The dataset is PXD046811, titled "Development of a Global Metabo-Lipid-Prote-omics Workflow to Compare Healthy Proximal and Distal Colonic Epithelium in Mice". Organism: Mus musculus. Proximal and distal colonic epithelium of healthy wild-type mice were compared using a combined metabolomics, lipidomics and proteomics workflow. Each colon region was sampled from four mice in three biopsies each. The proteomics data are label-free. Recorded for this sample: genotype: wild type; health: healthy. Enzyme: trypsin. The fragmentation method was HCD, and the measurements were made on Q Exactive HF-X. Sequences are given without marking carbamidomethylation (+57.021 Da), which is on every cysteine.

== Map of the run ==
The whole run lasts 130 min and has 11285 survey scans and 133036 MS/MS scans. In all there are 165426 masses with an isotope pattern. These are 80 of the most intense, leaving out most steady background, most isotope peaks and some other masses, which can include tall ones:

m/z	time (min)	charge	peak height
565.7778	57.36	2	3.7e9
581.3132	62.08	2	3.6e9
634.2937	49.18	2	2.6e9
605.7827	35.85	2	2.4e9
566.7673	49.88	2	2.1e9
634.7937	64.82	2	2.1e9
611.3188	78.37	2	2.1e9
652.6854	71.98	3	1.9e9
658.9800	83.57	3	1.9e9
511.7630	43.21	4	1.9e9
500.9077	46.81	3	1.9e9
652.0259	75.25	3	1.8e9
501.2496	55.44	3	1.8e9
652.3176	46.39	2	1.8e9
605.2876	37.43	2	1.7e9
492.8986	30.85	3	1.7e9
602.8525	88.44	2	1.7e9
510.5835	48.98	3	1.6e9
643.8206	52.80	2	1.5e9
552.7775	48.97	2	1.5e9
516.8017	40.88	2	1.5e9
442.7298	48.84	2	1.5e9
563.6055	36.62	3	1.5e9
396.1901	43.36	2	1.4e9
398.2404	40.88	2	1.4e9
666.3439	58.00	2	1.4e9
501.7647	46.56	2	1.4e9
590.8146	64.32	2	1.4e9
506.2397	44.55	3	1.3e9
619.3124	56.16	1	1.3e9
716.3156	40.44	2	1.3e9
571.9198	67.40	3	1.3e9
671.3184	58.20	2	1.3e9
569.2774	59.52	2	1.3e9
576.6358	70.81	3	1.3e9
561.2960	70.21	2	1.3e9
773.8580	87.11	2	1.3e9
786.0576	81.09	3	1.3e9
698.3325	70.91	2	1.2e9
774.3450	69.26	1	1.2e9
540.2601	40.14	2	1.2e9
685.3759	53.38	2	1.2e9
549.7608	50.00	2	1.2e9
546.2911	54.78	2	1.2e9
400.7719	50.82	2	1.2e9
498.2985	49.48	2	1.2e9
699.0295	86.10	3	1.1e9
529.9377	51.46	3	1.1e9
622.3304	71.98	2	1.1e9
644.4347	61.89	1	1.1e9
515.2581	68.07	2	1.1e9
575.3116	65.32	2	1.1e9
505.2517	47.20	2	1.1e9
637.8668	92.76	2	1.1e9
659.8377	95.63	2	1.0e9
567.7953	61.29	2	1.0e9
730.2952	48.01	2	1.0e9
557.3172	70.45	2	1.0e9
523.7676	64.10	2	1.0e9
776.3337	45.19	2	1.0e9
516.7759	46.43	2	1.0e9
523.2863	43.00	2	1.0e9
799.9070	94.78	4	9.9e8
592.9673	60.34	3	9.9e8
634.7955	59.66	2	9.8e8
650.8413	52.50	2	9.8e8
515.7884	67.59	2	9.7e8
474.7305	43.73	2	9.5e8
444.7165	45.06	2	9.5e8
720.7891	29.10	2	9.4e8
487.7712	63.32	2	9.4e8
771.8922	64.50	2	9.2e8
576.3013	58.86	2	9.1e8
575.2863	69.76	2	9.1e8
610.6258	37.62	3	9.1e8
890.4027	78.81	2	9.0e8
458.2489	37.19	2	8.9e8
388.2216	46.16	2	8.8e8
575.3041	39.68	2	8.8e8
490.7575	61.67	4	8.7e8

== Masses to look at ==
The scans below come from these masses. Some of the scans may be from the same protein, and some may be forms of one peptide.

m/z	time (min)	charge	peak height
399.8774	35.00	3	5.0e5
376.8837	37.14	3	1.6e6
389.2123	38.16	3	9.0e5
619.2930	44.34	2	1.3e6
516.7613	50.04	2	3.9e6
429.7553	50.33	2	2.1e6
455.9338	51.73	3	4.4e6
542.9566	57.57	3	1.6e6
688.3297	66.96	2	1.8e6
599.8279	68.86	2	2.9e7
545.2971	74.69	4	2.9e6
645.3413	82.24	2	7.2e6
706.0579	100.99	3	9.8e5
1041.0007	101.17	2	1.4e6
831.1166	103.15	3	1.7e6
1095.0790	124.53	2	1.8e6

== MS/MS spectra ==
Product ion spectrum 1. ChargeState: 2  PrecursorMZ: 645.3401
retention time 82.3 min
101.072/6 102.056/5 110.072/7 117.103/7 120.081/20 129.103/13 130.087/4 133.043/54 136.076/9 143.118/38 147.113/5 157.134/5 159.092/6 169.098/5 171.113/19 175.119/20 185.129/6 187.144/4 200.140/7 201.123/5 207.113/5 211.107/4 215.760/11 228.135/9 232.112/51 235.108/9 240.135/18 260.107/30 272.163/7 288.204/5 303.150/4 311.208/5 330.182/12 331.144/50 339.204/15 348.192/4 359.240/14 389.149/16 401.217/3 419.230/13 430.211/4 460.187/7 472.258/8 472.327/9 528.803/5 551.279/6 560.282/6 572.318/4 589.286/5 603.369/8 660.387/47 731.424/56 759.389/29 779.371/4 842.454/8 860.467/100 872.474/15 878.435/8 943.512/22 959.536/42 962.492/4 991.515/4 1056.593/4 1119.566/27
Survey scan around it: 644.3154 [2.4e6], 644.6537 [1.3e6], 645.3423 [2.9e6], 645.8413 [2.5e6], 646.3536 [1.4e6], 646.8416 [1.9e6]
Proposed peptides:
  AVCVEAGMIALR, 0.99
Fragment annotation: imm E (102.056); imm C(cam) (133.043); a2 (143.118); int IA-CO (157.134); b2 (171.113); y1 (175.119); int IA (185.129); int VC-CO (232.112); int VC (260.107); y2 (288.204); a3 (303.150); b3 (331.144); y3 (359.240); int CVE (389.149); b4 (430.211); int CVEA (460.187); y4 (472.327); y10-H2O++ (551.279); y10++ (560.282); y5 (603.369); y6 (660.387); y7 (731.424); y8-H2O (842.454); y8 (860.467); y9 (959.536); y10 (1119.566)
Likely co-fragmented peptide: FSIAILGHYNR (2+), giving b2 (235.108); b3 (348.192); b4 (419.230); y4 (589.286); y6 (759.389); y7 (872.474); y8 (943.512); y9 (1056.593)

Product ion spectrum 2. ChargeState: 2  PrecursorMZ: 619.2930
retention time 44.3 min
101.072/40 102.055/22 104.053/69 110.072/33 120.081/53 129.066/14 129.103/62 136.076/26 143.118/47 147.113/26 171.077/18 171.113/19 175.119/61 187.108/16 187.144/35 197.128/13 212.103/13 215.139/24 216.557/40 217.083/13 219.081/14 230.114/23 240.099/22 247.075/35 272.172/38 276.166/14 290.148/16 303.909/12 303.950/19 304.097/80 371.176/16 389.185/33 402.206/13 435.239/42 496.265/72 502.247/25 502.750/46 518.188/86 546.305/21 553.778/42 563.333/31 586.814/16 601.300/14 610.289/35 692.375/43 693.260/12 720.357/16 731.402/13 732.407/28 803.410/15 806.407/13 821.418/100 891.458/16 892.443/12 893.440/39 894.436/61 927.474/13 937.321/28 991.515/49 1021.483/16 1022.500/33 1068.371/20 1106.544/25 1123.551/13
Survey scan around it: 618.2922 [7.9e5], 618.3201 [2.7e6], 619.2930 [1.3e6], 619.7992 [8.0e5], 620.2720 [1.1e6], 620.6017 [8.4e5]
Proposed peptides:
  MDGIEEKYPR, 0.90
Fragment annotation: imm E (102.055); imm M (104.053); imm Y (136.076); int GI-CO (143.118); int GI (171.113); y1 (175.119); a2 (219.081); b2 (247.075); y2 (272.172); b3 (304.097); y6-H2O++ (402.206); y3 (435.239); y8++ (496.265); y4-NH3 (546.305); y9++ (553.778); y4 (563.333); p-H2O++ (610.289); y5 (692.375); y6-H2O (803.410); y6 (821.418); y8 (991.515); y9 (1106.544)

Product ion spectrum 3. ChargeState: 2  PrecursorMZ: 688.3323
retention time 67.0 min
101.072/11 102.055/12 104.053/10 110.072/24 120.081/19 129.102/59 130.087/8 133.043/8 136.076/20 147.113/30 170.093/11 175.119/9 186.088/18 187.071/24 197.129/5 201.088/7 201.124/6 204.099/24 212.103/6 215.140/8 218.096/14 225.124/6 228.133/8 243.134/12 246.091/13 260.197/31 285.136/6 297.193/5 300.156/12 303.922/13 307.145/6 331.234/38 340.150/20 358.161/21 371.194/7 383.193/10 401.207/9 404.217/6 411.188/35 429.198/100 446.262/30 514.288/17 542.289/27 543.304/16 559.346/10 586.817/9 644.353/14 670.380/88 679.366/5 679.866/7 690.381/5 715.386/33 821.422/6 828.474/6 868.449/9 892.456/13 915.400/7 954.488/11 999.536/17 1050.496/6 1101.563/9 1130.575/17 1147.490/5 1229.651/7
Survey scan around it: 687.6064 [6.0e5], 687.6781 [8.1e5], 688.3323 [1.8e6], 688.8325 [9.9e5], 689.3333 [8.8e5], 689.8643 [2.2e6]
Proposed peptides:
  NMMGNIAGANNLR, 0.90
Fragment annotation: imm M (104.053); y1 (175.119); a2 (218.096); b2 (246.091); y6 (644.353); y7 (715.386); y8 (828.474); y10 (999.536); y11 (1130.575)

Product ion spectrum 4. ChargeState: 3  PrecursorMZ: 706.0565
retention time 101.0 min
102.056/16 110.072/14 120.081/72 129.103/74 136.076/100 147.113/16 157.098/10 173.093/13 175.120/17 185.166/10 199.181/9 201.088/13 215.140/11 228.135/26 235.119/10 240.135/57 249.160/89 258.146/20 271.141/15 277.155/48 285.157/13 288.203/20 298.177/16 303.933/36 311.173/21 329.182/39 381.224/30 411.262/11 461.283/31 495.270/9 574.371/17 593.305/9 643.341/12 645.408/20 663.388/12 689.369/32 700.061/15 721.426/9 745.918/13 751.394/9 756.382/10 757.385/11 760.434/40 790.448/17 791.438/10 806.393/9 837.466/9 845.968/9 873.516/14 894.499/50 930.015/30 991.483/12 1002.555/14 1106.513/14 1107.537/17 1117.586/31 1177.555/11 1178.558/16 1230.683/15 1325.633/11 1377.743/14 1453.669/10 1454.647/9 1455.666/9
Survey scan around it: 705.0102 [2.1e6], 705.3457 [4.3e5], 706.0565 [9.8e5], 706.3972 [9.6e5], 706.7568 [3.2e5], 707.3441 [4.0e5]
Proposed peptides:
  EKAPSIIFIDELDAIGTKR, 0.90
Fragment annotation: a1 (102.056); imm F (120.081); y1 (175.120); b2-H2O (240.135); b2 (258.146); int PSI (298.177); b3-H2O (311.173); b3 (329.182); int PSII (411.262); y4 (461.283); y5 (574.371); y6 (645.408); y12++ (689.369); p-H2O+++ (700.061); b7-H2O (721.426); y13++ (745.918); y7 (760.434); y15-NH3++ (837.466); y15++ (845.968); y8 (873.516); y16++ (894.499); y17++ (930.015); y9 (1002.555); y10 (1117.586); y11 (1230.683); y12 (1377.743)

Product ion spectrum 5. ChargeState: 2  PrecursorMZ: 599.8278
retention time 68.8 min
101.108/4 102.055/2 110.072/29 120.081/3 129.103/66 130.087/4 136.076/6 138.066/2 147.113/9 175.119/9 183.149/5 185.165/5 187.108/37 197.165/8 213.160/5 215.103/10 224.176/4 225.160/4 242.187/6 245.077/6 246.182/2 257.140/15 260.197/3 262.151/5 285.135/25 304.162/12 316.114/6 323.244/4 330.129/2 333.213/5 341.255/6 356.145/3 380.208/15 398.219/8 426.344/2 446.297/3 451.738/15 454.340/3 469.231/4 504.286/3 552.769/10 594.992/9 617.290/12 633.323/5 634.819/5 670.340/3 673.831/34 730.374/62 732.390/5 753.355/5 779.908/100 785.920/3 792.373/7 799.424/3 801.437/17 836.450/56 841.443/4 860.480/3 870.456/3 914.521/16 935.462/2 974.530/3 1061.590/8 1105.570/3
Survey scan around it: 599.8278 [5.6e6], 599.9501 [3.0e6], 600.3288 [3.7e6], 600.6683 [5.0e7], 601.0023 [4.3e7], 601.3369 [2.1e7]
Proposed peptides:
  HFLPEEISVK, 0.99
Fragment annotation: imm K (101.108); imm E (102.055); imm H (110.072); imm F (120.081); y1-H2O (129.103); y1-NH3 (130.087); y1 (147.113); y2 (246.182); a2 (257.140); b2 (285.135); y3 (333.213); int PEE (356.145); b3-H2O (380.208); b3 (398.219); y4 (446.297); int LPEE (469.231); b6 (753.355); y7 (801.437); y8 (914.521); b8-H2O (935.462); y9 (1061.590)

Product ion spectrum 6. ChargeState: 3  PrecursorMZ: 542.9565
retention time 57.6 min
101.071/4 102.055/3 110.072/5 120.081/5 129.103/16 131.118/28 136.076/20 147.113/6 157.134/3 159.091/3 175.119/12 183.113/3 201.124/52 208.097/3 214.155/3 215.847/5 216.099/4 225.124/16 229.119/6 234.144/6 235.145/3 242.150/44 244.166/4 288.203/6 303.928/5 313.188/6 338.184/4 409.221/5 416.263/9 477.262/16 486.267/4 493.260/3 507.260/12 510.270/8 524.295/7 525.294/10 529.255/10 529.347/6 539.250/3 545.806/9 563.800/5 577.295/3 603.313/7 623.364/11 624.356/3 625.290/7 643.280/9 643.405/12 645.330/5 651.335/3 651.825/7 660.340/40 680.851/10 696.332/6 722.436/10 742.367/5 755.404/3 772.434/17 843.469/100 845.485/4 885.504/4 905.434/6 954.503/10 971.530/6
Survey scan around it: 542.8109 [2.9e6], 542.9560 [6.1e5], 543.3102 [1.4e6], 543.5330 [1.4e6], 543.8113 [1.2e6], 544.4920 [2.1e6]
Proposed peptides:
  RNPGVVVYVNPRPC, 0.55
  another sequence or form, 0.45
Fragment annotation: imm Y (136.076); b5 (524.295); y4 (529.255); b6 (623.364); b7 (722.436); y6 (742.367); b8 (885.504); y7 (905.434)

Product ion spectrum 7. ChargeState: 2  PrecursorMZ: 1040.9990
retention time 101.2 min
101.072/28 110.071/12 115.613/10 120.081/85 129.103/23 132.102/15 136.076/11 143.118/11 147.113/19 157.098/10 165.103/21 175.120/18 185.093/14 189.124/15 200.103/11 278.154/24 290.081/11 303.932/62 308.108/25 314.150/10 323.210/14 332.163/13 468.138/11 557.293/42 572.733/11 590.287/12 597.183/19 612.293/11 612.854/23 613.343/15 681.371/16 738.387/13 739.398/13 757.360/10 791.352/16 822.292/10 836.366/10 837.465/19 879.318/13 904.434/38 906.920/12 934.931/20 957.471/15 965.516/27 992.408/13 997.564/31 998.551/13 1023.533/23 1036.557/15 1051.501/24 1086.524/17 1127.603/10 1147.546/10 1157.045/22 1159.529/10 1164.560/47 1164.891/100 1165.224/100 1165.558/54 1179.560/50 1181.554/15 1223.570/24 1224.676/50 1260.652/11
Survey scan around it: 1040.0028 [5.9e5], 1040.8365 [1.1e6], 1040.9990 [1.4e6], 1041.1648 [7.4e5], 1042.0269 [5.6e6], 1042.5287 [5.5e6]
Proposed peptides:
  MLSTANMKSSQYIPMHNK, 0.90
Fragment annotation: imm Q (101.072); imm H (110.071); y1-H2O (129.103); imm Y (136.076); y1 (147.113); b3-H2O (314.150); b3 (332.163); b11++ (590.287); y6 (739.398); b10 (1051.501); b11 (1179.560)

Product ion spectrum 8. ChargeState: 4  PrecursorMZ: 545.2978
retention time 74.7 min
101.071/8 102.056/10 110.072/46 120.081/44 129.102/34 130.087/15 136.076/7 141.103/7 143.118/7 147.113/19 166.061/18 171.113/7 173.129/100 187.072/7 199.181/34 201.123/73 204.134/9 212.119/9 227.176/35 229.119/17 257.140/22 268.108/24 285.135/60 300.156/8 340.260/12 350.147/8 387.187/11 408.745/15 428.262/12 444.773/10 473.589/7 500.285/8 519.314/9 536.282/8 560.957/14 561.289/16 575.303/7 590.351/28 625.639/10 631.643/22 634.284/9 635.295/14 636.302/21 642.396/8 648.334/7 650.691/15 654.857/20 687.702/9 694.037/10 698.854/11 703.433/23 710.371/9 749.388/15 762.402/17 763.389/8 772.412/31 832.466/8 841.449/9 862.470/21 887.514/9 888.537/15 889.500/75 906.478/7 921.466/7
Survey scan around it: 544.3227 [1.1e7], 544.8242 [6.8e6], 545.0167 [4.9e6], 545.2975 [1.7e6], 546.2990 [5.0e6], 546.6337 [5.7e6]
Proposed peptides:
  VEGIVHPTTAEIDLKEEIGK, 0.90
Fragment annotation: imm E (102.056); imm H (110.072); y1-H2O (129.102); y1-NH3 (130.087); y1 (147.113); a2 (201.123); y2 (204.134); b2 (229.119); int EGI (300.156); y7++ (408.745); y15+++ (560.957); y15+++ isotope (561.289); y5 (575.303); y18+++ (650.691); y14++ (772.412)
Likely co-fragmented peptide: SLGEIAALTSK (2+), giving b4 (387.187); y5 (519.314); y6 (590.351); y7 (703.433); y9 (889.500)

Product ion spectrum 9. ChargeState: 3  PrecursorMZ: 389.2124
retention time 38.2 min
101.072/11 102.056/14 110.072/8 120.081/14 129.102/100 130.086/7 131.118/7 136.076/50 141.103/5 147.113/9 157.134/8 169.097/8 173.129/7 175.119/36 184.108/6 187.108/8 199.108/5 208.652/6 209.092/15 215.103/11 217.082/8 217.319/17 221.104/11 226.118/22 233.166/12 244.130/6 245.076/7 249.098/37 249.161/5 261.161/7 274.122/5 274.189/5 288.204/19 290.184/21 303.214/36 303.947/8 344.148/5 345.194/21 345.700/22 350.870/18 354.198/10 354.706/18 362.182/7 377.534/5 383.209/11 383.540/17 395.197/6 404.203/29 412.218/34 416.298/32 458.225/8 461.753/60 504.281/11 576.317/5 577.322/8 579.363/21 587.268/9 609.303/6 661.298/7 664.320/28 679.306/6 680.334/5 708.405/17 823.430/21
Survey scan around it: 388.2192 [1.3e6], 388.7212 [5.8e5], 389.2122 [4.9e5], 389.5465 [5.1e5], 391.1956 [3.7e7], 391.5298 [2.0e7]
Proposed peptides:
  DKVDEYIKR, 0.99
Fragment annotation: imm E (102.056); imm Y (136.076); y1 (175.119); int VD-CO (187.108); y3++ (208.652); int VD (215.103); int DE-CO (217.082); b4-NH3++ (221.104); b2-H2O (226.118); b2 (244.130); int DE (245.076); y4++ (290.184); y2 (303.214); int VDE (344.148); y5-H2O++ (345.700); y8+++ (350.870); y5++ (354.706); p-H2O+++ (383.209); p-NH3+++ (383.540); y6++ (412.218); y3 (416.298); b4 (458.225); y7++ (461.753); y4 (579.363); b5 (587.268); y5 (708.405); y6 (823.430)

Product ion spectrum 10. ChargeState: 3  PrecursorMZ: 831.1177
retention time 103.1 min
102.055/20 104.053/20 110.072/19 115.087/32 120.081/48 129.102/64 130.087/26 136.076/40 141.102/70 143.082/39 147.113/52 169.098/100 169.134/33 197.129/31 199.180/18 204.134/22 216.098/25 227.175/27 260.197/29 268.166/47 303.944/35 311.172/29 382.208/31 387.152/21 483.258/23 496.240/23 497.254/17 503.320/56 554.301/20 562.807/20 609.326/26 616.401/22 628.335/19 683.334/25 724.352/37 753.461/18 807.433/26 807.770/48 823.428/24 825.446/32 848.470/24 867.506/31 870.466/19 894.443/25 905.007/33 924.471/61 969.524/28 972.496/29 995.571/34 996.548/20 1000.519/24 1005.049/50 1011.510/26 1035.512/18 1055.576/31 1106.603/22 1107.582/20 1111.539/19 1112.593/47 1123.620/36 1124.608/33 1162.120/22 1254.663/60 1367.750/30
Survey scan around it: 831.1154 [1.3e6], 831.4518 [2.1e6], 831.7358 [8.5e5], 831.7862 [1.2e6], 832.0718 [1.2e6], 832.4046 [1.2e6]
Proposed peptides:
  APVNTAELTNLLMQQNHIGSVIK, 0.99
Fragment annotation: imm E (102.055); imm M (104.053); imm H (110.072); y1-H2O (129.102); y1-NH3 (130.087); a2 (141.102); y1 (147.113); b2 (169.098); int PV-CO (169.134); int PV (197.129); int LL-CO (199.180); int NT (216.098); int LL (227.175); y2 (260.197); b3 (268.166); int PVN (311.172); b4 (382.208); b5 (483.258); y5 (503.320); b6 (554.301); y6 (616.401); b7 (683.334); y7 (753.461); y22+++ (807.433); y22+++ isotope (807.770); p-NH3+++ (825.446); y15++ (848.470); y8 (867.506); y16++ (905.007); y17++ (969.524); y9 (995.571); y18-NH3++ (996.548); y18++ (1005.049); b10 (1011.510); y19++ (1055.576); b11-H2O (1106.603); b11-NH3 (1107.582); y20++ (1112.593); y10 (1123.620); b11 (1124.608); y21++ (1162.120); y11 (1254.663); y12 (1367.750)
Likely co-fragmented peptide: AAEDYGVIKTDMFQTVDLYEGK (3+), giving b2 (143.082); y2 (204.134); b4 (387.152); y4 (496.240); y5 (609.326); y6 (724.352); y8 (924.471)

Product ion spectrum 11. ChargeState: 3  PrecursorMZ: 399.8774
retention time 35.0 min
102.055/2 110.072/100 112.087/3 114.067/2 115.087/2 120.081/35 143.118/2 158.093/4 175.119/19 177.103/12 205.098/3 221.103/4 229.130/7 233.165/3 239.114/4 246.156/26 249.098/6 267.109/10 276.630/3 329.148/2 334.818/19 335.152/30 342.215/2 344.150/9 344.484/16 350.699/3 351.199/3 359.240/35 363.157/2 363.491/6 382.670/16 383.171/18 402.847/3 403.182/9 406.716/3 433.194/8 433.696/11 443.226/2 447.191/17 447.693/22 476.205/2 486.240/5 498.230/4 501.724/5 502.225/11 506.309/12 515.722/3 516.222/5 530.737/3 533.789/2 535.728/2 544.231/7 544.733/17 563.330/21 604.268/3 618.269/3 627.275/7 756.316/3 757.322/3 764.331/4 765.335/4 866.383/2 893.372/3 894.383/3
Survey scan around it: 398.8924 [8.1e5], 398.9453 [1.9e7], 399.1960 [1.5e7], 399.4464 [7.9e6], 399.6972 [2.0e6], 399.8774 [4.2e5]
Proposed peptides:
  RPDEHGFIAR, 0.99
Fragment annotation: imm E (102.055); imm H (110.072); imm R-NH3 (112.087); imm F (120.081); y1-NH3 (158.093); y1 (175.119); int GF-CO (177.103); int GF (205.098); y2-NH3 (229.130); int EH-CO (239.114); y2 (246.156); int EH-H2O (249.098); int EH (267.109); y3-NH3 (342.215); y6++ (350.699); y3 (359.240); b4 (498.230); y4 (506.309); y5 (563.330); b5-NH3 (618.269)

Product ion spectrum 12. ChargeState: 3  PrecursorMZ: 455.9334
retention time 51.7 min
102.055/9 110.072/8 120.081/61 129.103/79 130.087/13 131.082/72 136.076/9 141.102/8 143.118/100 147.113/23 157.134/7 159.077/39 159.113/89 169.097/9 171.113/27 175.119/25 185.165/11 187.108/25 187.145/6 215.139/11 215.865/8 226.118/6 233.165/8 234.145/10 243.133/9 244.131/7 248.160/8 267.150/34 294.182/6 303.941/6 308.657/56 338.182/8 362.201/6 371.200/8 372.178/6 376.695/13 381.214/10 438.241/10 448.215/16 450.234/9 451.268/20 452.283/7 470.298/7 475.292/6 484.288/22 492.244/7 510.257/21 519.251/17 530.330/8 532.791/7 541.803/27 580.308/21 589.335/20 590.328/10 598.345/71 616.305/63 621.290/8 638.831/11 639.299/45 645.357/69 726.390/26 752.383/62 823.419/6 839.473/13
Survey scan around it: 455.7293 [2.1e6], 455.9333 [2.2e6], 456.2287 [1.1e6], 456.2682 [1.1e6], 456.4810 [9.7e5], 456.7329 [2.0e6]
Proposed peptides:
  AVLDKLHNLNTK, 0.99
Fragment annotation: imm H (110.072); y1-H2O (129.103); y1-NH3 (130.087); a2 (143.118); y1 (147.113); b2 (171.113); y2 (248.160); y3 (362.201); b4-H2O (381.214); int LDKL (470.298); y4 (475.292); y8++ (484.288); y9-H2O++ (532.791); y9++ (541.803); y5 (589.335); y10++ (598.345); y6 (726.390); y7 (839.473)
Likely co-fragmented peptide: SALEEFSK (2+), giving b2 (159.077); y2 (234.145); y4 (510.257); y5 (639.299); y6 (752.383); y7 (823.419)

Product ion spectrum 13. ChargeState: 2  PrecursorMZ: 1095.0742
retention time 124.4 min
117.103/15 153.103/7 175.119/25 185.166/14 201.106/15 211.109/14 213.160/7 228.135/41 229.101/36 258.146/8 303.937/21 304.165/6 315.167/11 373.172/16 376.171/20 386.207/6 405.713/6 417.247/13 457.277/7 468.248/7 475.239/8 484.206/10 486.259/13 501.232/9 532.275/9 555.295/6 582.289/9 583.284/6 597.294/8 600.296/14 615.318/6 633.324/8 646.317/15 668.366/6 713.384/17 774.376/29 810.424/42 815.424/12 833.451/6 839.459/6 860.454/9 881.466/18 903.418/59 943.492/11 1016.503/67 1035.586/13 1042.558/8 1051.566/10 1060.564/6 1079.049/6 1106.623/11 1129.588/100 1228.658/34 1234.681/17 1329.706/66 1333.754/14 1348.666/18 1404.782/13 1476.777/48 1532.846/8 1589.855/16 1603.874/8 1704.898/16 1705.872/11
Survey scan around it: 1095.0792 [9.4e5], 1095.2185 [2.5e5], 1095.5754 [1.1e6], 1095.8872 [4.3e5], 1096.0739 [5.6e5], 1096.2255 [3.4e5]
Proposed peptides:
  VQSGLDLFTVLLEQNDLER, 0.99
Fragment annotation: y1 (175.119); int VL-CO (185.166); b2-NH3 (211.109); int VL (213.160); b2 (228.135); int SGL (258.146); y2 (304.165); b3 (315.167); int SGLD (373.172); int QSGL (386.207); y3 (417.247); b5-NH3 (468.248); y4 (532.275); b6-H2O (582.289); b6 (600.296); y5 (646.317); b7 (713.384); y6 (774.376); b8 (860.454); y7 (903.418); b9-H2O (943.492); y8 (1016.503); b10-H2O (1042.558); b10 (1060.564); y9 (1129.588); y10 (1228.658); y11 (1329.706); y12 (1476.777); y13 (1589.855); y14 (1704.898)
Likely co-fragmented peptide: TGLTTLAQAVQAGYEVTVLVR (2+), giving y9 (1035.586); y10 (1106.623); y11 (1234.681); y12 (1333.754); y13 (1404.782); y14 (1532.846)

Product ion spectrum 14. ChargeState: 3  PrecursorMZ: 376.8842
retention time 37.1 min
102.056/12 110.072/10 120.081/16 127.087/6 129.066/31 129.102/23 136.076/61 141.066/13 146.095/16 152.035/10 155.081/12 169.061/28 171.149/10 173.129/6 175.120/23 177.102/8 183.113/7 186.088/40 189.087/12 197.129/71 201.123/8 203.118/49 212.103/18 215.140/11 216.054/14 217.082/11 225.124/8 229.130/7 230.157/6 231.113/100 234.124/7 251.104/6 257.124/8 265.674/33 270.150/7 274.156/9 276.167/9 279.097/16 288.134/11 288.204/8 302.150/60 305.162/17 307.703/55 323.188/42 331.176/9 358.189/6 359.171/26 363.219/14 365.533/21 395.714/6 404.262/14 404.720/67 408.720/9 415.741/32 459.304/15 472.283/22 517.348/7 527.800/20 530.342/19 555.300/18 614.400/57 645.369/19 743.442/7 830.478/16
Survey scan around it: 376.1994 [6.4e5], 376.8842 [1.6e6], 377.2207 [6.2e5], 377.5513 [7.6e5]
Proposed peptides:
  GQISEPLKTR, 0.99
Fragment annotation: imm E (102.056); b2-NH3 (169.061); y1 (175.120); b2 (186.088); y2 (276.167); y5++ (307.703); y6-H2O++ (363.219); y3 (404.262); y7++ (415.741); y8++ (472.283); y4 (517.348); y9-NH3++ (527.800); y5 (614.400); y6 (743.442); y7 (830.478)

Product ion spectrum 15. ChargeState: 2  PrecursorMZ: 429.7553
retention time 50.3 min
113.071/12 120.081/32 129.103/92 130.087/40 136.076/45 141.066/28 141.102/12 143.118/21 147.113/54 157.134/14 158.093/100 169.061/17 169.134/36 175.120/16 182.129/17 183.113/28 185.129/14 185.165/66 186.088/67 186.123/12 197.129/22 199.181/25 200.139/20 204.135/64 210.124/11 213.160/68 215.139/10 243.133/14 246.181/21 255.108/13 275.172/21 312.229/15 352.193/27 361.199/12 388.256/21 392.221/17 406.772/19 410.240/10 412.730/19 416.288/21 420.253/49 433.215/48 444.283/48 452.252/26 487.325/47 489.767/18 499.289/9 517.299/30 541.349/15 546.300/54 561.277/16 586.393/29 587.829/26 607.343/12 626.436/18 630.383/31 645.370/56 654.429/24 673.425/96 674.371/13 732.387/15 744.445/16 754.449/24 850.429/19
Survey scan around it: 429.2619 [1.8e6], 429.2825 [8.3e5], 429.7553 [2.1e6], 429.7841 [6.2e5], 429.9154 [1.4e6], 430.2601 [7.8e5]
Proposed peptides:
  NASVAGLVK, 0.99
Fragment annotation: y1-H2O (129.103); y1-NH3 (130.087); y1 (147.113); a2 (158.093); b2-NH3 (169.061); b2 (186.088); y2 (246.181); b3-H2O (255.108); y4 (416.288); y5 (487.325); y6 (586.393); y7 (673.425)

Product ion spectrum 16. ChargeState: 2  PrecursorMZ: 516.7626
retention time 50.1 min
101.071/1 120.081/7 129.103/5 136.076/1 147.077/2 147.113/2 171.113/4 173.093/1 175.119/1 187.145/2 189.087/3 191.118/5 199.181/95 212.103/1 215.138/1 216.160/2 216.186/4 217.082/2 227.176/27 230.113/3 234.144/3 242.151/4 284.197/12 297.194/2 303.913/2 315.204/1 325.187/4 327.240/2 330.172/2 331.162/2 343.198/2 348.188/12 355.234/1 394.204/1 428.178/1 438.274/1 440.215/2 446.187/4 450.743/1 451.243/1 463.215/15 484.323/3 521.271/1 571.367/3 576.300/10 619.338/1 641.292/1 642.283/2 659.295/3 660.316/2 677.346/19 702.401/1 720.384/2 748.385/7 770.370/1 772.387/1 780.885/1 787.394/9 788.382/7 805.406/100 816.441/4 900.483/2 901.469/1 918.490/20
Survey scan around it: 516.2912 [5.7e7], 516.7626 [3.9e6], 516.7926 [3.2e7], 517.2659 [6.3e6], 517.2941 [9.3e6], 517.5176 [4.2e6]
Proposed peptides:
  SENMSPVLR, 0.90
Fragment annotation: y1 (175.119); a2 (189.087); b2 (217.082); y4 (484.323); y5 (571.367); y6 (702.401); y7 (816.441)
Likely co-fragmented peptide: ILGATIDNSK (2+), giving y1 (147.113); b2 (227.176); y2 (234.144); b3 (284.197); y3 (348.188); b4 (355.234); y4 (463.215); y5 (576.300); y6 (677.346); y7 (748.385); y8 (805.406); y9 (918.490)

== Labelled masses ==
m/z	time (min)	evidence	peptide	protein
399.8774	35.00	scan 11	RPDEHGFIAR	Hspb6
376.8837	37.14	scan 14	GQISEPLKTR	Hk1
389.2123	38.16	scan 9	DKVDEYIKR	Ube2f
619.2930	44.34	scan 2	MDGIEEKYPR	Fadd
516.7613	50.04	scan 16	SENMSPVLR	Fadd
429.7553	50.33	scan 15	NASVAGLVK	Fadd
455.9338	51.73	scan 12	AVLDKLHNLNTK	Amy2a5
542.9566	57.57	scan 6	RNPGVVVYVNPRPC (uncertain)	Mrpl43, if the peptide is right
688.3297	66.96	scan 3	NMMGNIAGANNLR	Pkp1
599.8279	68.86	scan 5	HFLPEEISVK	Hspb6
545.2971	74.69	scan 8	VEGIVHPTTAEIDLKEEIGK	Macroh2a2
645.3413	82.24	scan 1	AVCVEAGMIALR	Psmc3
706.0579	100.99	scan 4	EKAPSIIFIDELDAIGTKR	Psmc3
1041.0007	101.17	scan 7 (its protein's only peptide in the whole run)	MLSTANMKSSQYIPMHNK	Rfwd3 (rests on one peptide)
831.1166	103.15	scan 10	APVNTAELTNLLMQQNHIGSVIK	Bccip
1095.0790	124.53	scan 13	VQSGLDLFTVLLEQNDLER	Fadd

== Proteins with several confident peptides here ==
- Scans 1 and 4: 2 peptides of 26S proteasome regulatory subunit 6A (Psmc3, O88685). These scans cover residues 280-298 and 401-412 of its 442 residues.
- Scans 2, 13, 15 and 16: 4 peptides of FAS-associated death domain protein (Fadd, Q61160). These scans cover residues 39-57, 126-135, 155-163 and 187-195 of its 205 residues.
- Scans 5 and 11: 2 peptides of Heat shock protein beta-6 (Hspb6, Q5EBG6). These scans cover residues 82-91 and 106-115 of its 162 residues.